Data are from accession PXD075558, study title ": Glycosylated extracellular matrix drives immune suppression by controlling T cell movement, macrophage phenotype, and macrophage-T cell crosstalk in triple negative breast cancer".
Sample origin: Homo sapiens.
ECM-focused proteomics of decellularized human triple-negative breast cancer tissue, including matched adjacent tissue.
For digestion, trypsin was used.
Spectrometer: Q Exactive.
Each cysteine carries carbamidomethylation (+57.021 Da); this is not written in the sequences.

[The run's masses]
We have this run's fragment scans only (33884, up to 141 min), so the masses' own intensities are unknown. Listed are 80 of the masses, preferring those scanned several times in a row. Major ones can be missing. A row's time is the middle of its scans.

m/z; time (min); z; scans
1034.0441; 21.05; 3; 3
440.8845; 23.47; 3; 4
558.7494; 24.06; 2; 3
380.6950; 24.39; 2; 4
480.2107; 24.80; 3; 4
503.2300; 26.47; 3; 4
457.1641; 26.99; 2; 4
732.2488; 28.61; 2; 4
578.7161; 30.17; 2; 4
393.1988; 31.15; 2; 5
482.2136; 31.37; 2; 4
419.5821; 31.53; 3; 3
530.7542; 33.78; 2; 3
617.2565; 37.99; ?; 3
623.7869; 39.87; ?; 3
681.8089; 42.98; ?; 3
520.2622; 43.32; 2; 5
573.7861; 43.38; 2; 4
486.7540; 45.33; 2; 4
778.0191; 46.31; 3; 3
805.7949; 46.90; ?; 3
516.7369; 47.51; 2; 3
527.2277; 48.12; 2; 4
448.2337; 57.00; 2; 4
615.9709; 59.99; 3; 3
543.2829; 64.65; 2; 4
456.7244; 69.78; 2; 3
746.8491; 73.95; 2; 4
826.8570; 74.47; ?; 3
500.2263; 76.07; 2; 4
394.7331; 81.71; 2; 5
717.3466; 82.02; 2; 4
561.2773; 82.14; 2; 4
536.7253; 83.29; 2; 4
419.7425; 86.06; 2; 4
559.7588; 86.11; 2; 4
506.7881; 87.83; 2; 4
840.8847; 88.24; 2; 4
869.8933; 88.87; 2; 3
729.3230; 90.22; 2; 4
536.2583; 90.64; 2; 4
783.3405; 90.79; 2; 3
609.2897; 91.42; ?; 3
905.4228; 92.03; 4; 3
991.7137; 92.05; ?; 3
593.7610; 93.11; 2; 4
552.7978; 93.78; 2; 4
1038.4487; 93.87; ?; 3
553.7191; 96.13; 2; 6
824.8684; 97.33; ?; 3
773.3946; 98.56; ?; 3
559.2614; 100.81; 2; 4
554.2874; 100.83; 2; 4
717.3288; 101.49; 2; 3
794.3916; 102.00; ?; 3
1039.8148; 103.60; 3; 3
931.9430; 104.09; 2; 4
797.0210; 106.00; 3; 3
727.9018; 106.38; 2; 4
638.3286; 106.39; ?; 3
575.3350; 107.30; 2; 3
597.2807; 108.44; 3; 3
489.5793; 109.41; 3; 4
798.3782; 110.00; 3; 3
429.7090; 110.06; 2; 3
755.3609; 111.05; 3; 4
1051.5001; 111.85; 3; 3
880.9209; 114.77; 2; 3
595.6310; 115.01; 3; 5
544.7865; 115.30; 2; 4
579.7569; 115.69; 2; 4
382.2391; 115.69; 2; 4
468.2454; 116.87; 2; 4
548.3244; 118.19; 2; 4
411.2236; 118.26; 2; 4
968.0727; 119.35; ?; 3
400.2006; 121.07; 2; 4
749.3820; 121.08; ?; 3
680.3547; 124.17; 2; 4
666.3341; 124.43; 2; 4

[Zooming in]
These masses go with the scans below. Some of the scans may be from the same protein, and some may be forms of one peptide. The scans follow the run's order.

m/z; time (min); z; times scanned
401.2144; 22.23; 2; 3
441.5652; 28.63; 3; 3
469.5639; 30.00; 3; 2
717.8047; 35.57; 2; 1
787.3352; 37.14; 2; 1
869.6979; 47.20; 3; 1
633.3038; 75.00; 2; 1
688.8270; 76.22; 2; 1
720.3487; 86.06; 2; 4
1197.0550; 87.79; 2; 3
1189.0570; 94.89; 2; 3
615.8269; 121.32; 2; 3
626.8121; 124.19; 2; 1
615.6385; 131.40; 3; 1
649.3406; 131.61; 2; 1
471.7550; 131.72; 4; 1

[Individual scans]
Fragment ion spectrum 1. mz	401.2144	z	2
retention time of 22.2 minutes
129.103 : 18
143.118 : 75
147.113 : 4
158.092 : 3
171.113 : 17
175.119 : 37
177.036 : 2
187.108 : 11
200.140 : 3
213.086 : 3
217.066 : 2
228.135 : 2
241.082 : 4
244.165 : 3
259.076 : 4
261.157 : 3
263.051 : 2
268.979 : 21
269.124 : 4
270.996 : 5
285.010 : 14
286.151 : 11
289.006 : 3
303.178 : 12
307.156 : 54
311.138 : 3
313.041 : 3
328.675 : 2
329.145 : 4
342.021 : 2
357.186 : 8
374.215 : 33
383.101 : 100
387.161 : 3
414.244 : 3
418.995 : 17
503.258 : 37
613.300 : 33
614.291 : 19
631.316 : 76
Best hit: AVQEAQR
P(correct): 0.99
Runners-up: nothing close
From: Collagen alpha-1(VI) chain (COL6A1, P12109)
Assigned peaks: 143.118 (a2), 158.092 (y1-NH3), 171.113 (b2), 175.119 (y1), 200.140 (int. VQ-CO), 228.135 (int. VQ), 286.151 (y2-NH3), 303.178 (y2), 307.156 (y5-H2O²⁺), 311.138 (int. QEA-H2O), 329.145 (int. QEA), 357.186 (y3-NH3), 374.215 (y3), 503.258 (y4), 613.300 (y5-H2O), 614.291 (y5-NH3), 631.316 (y5)

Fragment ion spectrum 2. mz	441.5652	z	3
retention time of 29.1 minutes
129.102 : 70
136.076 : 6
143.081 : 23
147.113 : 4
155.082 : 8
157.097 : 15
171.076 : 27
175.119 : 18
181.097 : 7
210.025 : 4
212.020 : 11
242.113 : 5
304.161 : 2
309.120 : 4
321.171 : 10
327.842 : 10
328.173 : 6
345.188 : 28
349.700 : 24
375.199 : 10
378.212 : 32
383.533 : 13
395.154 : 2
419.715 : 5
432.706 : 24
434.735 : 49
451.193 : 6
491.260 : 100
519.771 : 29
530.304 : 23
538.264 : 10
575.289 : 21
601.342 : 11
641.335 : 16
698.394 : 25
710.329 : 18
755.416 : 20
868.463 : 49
Best hit: GVQGP[Oxidation]P[Oxidation]GPAGKP[Oxidation]GR
P(correct): 0.75
Runners-up: nothing close
From: Collagen alpha-1(V) chain (COL5A1, P20908), if the peptide is right
Assigned peaks: 129.102 (a2), 143.081 (int. GP[Oxidation]-CO), 155.082 (int. GP), 157.097 (b2), 171.076 (int. GP[Oxidation]), 175.119 (y1), 345.188 (y3), 349.700 (y7²⁺), 378.212 (y8²⁺), 434.735 (y9²⁺), 491.260 (y10²⁺), 519.771 (y11²⁺), 530.304 (y5), 575.289 (y12-NH3²⁺), 601.342 (y6), 698.394 (y7), 755.416 (y8), 868.463 (y9)

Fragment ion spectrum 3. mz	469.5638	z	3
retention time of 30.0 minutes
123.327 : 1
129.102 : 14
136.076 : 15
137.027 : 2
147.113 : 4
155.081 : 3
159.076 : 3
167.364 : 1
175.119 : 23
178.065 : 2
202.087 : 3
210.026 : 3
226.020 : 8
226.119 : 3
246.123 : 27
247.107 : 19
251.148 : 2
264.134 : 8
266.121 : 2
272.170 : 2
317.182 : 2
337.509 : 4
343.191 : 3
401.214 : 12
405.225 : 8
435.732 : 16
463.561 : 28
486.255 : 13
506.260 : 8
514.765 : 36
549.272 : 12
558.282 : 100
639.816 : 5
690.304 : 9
Best hit: QYSGTGQQRPER
P(correct): 0.99
Runners-up: nothing close
From: Collagen alpha-1(VI) chain (COL6A1, P12109)
Assigned peaks: 136.076 (imm Y), 159.076 (int. GT), 175.119 (y1), 264.134 (a2), 343.191 (y5²⁺), 401.214 (y3), 435.732 (y7²⁺), 463.561 (prec-H2O³⁺), 486.255 (y8²⁺), 514.765 (y9²⁺), 549.272 (y10-H2O²⁺), 558.282 (y10²⁺), 639.816 (y11²⁺)

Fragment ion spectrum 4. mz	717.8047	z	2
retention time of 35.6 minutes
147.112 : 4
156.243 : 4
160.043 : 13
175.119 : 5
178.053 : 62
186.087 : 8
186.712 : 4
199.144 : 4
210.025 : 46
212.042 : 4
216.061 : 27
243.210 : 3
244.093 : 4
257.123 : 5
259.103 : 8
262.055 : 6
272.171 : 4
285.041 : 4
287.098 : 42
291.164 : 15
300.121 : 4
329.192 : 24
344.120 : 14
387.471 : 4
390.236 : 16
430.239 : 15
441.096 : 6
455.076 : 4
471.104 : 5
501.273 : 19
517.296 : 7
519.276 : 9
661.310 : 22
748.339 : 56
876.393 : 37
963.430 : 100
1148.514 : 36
Best hit: [Carbamyl]-GDAGQSQSCATGPR
P(correct): 0.90
Runners-up: nothing close
From: Ficolin-1 (FCN1, O00602)
Assigned peaks: 175.119 (y1), 186.087 (int. GQ), 216.061 (b2), 244.093 (int. DAG), 257.123 (int. AGQ), 259.103 (a3), 272.171 (y2), 287.098 (b3), 329.192 (y3), 344.120 (b4), 430.239 (y4), 501.273 (y5), 661.310 (y6), 748.339 (y7), 876.393 (y8), 963.430 (y9), 1148.514 (y11)

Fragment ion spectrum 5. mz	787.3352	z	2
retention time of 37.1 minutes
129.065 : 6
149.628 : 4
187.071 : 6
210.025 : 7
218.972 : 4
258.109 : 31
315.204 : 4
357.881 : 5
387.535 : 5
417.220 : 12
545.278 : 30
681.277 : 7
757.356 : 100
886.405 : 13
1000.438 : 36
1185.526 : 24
Best hit: AGEMGQNEPDQGGQR
P(correct): 0.99
Runners-up: nothing close
From: 3-hydroxyacyl-CoA dehydrogenase type-2 (HSD17B10, Q99714)
Assigned peaks: 129.065 (b2), 187.071 (int. GE), 258.109 (b3), 417.220 (y4), 545.278 (y5), 757.356 (y7), 886.405 (y8), 1000.438 (y9), 1185.526 (y11)

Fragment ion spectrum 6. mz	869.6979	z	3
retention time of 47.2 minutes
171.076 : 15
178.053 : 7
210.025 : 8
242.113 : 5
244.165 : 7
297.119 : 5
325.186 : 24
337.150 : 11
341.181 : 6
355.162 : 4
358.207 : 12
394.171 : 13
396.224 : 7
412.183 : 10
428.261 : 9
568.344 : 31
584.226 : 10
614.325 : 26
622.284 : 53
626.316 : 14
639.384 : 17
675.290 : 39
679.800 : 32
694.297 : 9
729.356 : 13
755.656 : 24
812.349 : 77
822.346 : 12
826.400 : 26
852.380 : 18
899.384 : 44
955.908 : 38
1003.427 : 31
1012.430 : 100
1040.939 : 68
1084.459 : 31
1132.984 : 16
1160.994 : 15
Best hit: GDP[Oxidation]GPSGP[Oxidation]P[Oxidation]GPP[Oxidation]GDDGERGDDGEVGPR
P(correct): 0.35
Runners-up: nothing close
From: Collagen alpha-1(V) chain (COL5A1, P20908), if the peptide is right
Assigned peaks: 171.076 (int. P[Oxidation]G), 242.113 (int. GPS), 355.162 (int. P[Oxidation]GPS), 412.183 (int. P[Oxidation]GPSG), 428.261 (y4), 584.226 (b7), 614.325 (y6), 622.284 (y12²⁺), 679.800 (y13²⁺), 729.356 (y7), 812.349 (y25³⁺), 822.346 (y16²⁺), 899.384 (y18²⁺), 955.908 (y19²⁺), 1003.427 (y20-H2O²⁺), 1012.430 (y20²⁺), 1040.939 (y21²⁺), 1084.459 (y22²⁺), 1132.984 (y23²⁺)

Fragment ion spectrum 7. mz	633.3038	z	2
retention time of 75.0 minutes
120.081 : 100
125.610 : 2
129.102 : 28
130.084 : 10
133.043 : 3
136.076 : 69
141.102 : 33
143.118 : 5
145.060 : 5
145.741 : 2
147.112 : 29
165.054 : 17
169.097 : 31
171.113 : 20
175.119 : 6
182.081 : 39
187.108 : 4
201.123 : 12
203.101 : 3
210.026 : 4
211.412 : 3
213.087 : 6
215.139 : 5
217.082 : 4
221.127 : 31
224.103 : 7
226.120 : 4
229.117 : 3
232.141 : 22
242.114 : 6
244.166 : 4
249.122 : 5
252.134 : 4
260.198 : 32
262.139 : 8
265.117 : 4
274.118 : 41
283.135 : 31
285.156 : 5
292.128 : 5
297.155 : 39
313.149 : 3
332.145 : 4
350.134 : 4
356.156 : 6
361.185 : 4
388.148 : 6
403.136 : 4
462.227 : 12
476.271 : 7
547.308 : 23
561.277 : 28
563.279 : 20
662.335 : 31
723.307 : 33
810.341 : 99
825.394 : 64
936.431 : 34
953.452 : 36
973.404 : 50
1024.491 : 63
Best hit: [Carbamyl]-TPAQYDASELK
P(correct): 0.85
Runners-up: nothing close
From: Annexin A2 (ANXA2, P07355) (or a close relative)
Assigned peaks: 129.102 (y1-H2O), 130.084 (y1-NH3), 136.076 (imm Y), 145.060 (b1), 147.112 (y1), 224.103 (b2-H2O), 242.114 (b2), 260.198 (y2), 285.156 (a3), 297.155 (int. PAQ), 313.149 (b3), 350.134 (int. YDA), 476.271 (y4), 547.308 (y5), 561.277 (y10²⁺), 662.335 (y6), 825.394 (y7), 936.431 (y8-NH3), 953.452 (y8), 1024.491 (y9)

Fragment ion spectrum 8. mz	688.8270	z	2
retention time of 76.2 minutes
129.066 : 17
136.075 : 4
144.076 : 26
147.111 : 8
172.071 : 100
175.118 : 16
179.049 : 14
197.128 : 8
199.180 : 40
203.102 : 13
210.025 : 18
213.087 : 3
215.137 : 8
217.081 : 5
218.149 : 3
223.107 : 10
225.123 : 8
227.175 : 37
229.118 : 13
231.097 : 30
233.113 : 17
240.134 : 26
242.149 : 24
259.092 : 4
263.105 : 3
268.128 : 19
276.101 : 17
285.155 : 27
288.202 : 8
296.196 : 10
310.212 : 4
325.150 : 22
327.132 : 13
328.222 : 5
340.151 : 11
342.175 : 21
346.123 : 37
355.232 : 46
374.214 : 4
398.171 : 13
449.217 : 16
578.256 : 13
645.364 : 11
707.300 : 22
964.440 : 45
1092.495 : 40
Best hit: [Carbamyl]-QLGAGSIEECAAK
P(correct): 0.90
Runners-up: nothing close
From: Plasminogen (PLG, P00747)
Assigned peaks: 129.066 (int. GA), 144.076 (a1), 147.111 (y1), 172.071 (b1), 218.149 (y2), 231.097 (int. EE-CO), 242.149 (int. LGA), 259.092 (int. EE), 268.128 (b2-NH3), 285.155 (b2), 325.150 (b3-NH3), 342.175 (b3), 449.217 (y4), 578.256 (y5), 707.300 (y6), 964.440 (y9), 1092.495 (y11)

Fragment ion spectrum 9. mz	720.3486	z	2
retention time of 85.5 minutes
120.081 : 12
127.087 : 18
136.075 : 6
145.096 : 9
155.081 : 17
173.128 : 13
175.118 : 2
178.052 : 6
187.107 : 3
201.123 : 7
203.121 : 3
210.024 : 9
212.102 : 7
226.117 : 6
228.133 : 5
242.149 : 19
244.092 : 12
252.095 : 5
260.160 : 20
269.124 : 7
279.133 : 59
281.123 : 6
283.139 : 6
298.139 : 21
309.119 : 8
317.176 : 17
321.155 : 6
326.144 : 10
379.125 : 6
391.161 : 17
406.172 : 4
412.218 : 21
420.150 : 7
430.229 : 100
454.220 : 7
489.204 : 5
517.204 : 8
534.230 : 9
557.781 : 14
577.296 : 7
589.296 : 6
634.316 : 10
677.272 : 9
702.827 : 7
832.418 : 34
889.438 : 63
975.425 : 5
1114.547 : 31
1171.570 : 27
Best hit: GPNGPQGPTGFP[Oxidation]GP[Oxidation]K
P(correct): 0.75
Runners-up: nothing close
From: Collagen alpha-1(V) chain (COL5A1, P20908), if the peptide is right
Assigned peaks: 120.081 (imm F), 127.087 (a2), 155.081 (b2), 212.102 (int. PN), 226.117 (int. PQ), 242.149 (y2-H2O), 252.095 (b3-NH3), 260.160 (y2), 269.124 (b3), 283.139 (int. GPQ), 309.119 (b4-NH3), 326.144 (b4), 406.172 (b5-NH3), 412.218 (y4-H2O), 430.229 (y4), 534.230 (b6-NH3), 557.781 (y11²⁺), 577.296 (y5), 634.316 (y6), 832.418 (y8), 889.438 (y9), 1114.547 (y11), 1171.570 (y12)

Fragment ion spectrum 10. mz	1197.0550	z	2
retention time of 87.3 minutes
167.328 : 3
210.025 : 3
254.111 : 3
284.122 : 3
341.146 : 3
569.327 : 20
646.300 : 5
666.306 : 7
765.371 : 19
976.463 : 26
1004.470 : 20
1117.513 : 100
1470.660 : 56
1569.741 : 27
Best hit: TGP[Oxidation]P[Oxidation]GP[Oxidation]P[Oxidation]GVVGPQGPTGETGPMGER
P(correct): 0.35
Runners-up: nothing close
From: Collagen alpha-1(V) chain (COL5A1, P20908), if the peptide is right
Assigned peaks: 254.111 (b3-H2O), 284.122 (int. GP[Oxidation]P[Oxidation]), 341.146 (int. GP[Oxidation]P[Oxidation]G), 646.300 (y6), 976.463 (y20²⁺), 1470.660 (y15), 1569.741 (y16)

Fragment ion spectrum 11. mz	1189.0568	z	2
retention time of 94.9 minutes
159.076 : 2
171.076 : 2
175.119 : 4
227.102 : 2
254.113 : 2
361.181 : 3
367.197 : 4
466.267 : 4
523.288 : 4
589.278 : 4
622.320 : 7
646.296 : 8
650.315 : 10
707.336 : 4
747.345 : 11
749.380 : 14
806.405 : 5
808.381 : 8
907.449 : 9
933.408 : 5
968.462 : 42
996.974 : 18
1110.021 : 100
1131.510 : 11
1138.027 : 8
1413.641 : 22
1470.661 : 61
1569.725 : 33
Best hit: TGP[Oxidation]P[Oxidation]GPP[Oxidation]GVVGPQGPTGETGPMGER
P(correct): 0.70
Runners-up: nothing close
From: Collagen alpha-1(V) chain (COL5A1, P20908), if the peptide is right
Assigned peaks: 159.076 (b2), 171.076 (int. GP[Oxidation]), 175.119 (y1), 227.102 (int. P[Oxidation]P[Oxidation]), 254.113 (b3-H2O), 361.181 (y3), 367.197 (int. PP[Oxidation]GV), 466.267 (int. PP[Oxidation]GVV), 523.288 (int. PP[Oxidation]GVVG), 589.278 (y5), 646.296 (y6), 747.345 (y7), 808.381 (b9), 907.449 (b10), 933.408 (y9), 968.462 (y20²⁺), 996.974 (y21²⁺), 1110.021 (y23²⁺), 1131.510 (y11), 1413.641 (y14), 1470.661 (y15), 1569.725 (y16)

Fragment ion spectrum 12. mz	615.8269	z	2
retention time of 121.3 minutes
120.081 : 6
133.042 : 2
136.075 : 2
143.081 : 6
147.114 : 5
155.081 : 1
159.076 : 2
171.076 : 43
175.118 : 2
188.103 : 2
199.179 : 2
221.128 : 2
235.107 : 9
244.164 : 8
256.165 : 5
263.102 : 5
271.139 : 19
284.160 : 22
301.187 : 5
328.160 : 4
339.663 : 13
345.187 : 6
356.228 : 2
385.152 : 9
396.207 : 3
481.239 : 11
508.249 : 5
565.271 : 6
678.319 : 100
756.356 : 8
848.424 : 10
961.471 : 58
Best hit: LGVP[Oxidation]GLP[Oxidation]GYP[Oxidation]GR
P(correct): 0.75
Runners-up: nothing close
From: Collagen alpha-1(V) chain (COL5A1, P20908) (or a close relative), if the peptide is right
Assigned peaks: 136.075 (imm Y), 143.081 (int. P[Oxidation]G-CO), 171.076 (int. P[Oxidation]G), 175.118 (y1), 284.160 (int. P[Oxidation]GL), 328.160 (y3-NH3), 339.663 (y6²⁺), 345.187 (y3), 396.207 (y7²⁺), 481.239 (y9²⁺), 508.249 (y4), 565.271 (y5), 678.319 (y6), 848.424 (y8), 961.471 (y9)

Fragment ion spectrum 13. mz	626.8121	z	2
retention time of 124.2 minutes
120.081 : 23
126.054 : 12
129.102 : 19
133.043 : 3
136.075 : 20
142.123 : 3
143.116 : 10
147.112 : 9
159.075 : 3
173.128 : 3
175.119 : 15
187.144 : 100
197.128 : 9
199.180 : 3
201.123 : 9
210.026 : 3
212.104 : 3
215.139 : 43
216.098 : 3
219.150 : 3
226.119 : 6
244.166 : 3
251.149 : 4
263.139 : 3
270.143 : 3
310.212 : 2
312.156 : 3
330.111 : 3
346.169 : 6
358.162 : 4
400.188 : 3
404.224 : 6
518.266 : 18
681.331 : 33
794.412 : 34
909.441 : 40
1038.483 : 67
Best hit: TLEDLYNGATR
P(correct): 0.99
Runners-up: nothing close
From: DnaJ homolog subfamily A member 1 (DNAJA1, P31689)
Assigned peaks: 136.075 (imm Y), 175.119 (y1), 187.144 (a2), 197.128 (b2-H2O), 215.139 (b2), 358.162 (int. LED), 404.224 (y4), 518.266 (y5), 681.331 (y6), 794.412 (y7), 909.441 (y8), 1038.483 (y9)

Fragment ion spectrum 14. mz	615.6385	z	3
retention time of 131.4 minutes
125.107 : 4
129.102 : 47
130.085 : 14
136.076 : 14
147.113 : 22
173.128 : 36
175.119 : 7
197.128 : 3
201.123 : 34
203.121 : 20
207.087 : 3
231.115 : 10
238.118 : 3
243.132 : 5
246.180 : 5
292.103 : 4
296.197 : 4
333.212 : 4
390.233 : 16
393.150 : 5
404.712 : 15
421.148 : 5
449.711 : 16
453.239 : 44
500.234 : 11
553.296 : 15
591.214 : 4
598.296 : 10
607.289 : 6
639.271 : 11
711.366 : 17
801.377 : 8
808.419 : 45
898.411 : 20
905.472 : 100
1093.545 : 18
Best hit: LSLEGDHSTPPSAYGSVK
P(correct): 0.99
Runners-up: nothing close
From: Annexin A2 (ANXA2, P07355) (or a close relative)
Assigned peaks: 129.102 (y1-H2O), 130.085 (y1-NH3), 136.076 (imm Y), 147.113 (y1), 173.128 (a2), 201.123 (b2), 243.132 (int. LE), 246.180 (y2), 296.197 (b3-H2O), 333.212 (y3), 390.233 (y4), 404.712 (y8²⁺), 453.239 (y9²⁺), 553.296 (y5), 607.289 (y12-NH3²⁺), 711.366 (y7), 808.419 (y8), 905.472 (y9), 1093.545 (y11)

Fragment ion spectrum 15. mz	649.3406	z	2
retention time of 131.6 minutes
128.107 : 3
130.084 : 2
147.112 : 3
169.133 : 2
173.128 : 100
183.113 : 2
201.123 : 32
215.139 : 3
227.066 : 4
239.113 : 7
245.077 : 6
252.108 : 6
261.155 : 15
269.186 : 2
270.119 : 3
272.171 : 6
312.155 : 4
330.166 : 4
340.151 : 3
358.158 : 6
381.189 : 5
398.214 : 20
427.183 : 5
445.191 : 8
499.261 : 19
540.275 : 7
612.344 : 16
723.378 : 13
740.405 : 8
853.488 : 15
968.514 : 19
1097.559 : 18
Best hit: SLEDLQLTHNK
P(correct): 0.99
Runners-up: nothing close
From: Lumican (LUM, P51884)
Assigned peaks: 130.084 (y1-NH3), 147.112 (y1), 173.128 (a2), 183.113 (b2-H2O), 201.123 (b2), 215.139 (int. LT), 227.066 (int. ED-H2O), 239.113 (int. TH), 245.077 (int. ED), 252.108 (int. HN), 261.155 (y2), 312.155 (b3-H2O), 330.166 (b3), 340.151 (int. LED-H2O), 358.158 (int. LED), 381.189 (y3-NH3), 398.214 (y3), 427.183 (b4-H2O), 445.191 (b4), 499.261 (y4), 612.344 (y5), 723.378 (y6-NH3), 740.405 (y6), 853.488 (y7), 968.514 (y8), 1097.559 (y9)

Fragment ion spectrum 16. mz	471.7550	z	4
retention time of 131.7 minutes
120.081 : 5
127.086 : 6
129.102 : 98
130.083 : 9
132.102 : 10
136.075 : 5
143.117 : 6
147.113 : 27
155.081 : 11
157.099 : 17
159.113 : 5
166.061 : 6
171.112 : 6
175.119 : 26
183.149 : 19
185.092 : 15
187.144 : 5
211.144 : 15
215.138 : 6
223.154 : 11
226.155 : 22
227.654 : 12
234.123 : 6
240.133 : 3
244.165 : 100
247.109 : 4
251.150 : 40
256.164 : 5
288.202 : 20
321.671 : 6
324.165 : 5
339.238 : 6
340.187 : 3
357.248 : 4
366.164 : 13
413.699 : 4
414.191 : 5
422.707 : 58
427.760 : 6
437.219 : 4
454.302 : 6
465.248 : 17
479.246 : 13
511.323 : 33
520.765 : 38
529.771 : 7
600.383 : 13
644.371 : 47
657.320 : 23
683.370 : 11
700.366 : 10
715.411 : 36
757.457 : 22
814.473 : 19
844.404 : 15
Best hit: LHIN[Deamidated]HNNLTESVGPLPK
P(correct): 0.45
Runners-up: LHINHNN[Deamidated]LTESVGPLPK, 0.30; LHINHN[Deamidated]NLTESVGPLPK, 0.20
Localization is not certain.
From: Lumican (LUM, P51884)
Assigned peaks (first sequence): 127.086 (int. GP-CO), 129.102 (y1-H2O), 147.113 (y1), 155.081 (int. GP), 157.099 (int. VG), 183.149 (int. PL-CO), 187.144 (int. LT-CO), 211.144 (int. PL), 215.138 (int. LT), 223.154 (a2), 226.155 (y2-H2O), 227.654 (y4²⁺), 240.133 (b4²⁺), 244.165 (y2), 251.150 (b2), 256.164 (y5²⁺), 339.238 (y3-H2O), 357.248 (y3), 413.699 (b7-H2O²⁺), 414.191 (b7-NH3²⁺), 422.707 (b7²⁺), 454.302 (y4), 479.246 (b8²⁺), 511.323 (y5), 520.765 (b9-H2O²⁺), 529.771 (b9²⁺), 844.404 (b7)

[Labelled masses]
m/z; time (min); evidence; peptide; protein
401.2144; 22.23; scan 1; AVQEAQR; COL6A1
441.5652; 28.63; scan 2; GVQGP[Oxidation]P[Oxidation]GPAGKP[Oxidation]GR (uncertain); COL5A1, if the peptide is right
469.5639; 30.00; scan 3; QYSGTGQQRPER; COL6A1
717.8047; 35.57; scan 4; [Carbamyl]-GDAGQSQSCATGPR; FCN1
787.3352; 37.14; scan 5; AGEMGQNEPDQGGQR; HSD17B10
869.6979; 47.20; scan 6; GDP[Oxidation]GPSGP[Oxidation]P[Oxidation]GPP[Oxidation]GDDGERGDDGEVGPR (only a guess); COL5A1, if the peptide is right
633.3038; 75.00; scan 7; [Carbamyl]-TPAQYDASELK; ANXA2 (or a close relative)
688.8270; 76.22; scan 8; [Carbamyl]-QLGAGSIEECAAK; PLG
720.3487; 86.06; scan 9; GPNGPQGPTGFP[Oxidation]GP[Oxidation]K (uncertain); COL5A1, if the peptide is right
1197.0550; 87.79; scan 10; TGP[Oxidation]P[Oxidation]GP[Oxidation]P[Oxidation]GVVGPQGPTGETGPMGER (only a guess); COL5A1, if the peptide is right
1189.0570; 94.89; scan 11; TGP[Oxidation]P[Oxidation]GPP[Oxidation]GVVGPQGPTGETGPMGER (uncertain); COL5A1, if the peptide is right
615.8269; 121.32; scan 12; LGVP[Oxidation]GLP[Oxidation]GYP[Oxidation]GR (uncertain); COL5A1 (or a close relative), if the peptide is right
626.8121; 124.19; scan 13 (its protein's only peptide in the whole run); TLEDLYNGATR; DNAJA1 (rests on one peptide)
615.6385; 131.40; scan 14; LSLEGDHSTPPSAYGSVK; ANXA2 (or a close relative)
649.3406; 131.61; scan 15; SLEDLQLTHNK; LUM
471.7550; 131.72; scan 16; LHIN[Deamidated]HNNLTESVGPLPK (site uncertain); LUM

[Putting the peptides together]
- Scans 1 and 3: 2 peptides of Collagen alpha-1(VI) chain (COL6A1, P12109). These scans cover residues 877-888 and 958-964 of its 1028 residues.
- Scans 7 and 14: 2 peptides of Annexin A2 (ANXA2, P07355). These scans cover residues 11-28 and 105-115 of its 339 residues. Each could also come from a close relative.
- Scans 15 and 16: 2 peptides of Lumican (LUM, P51884). These scans cover residues 121-148 of its 338 residues.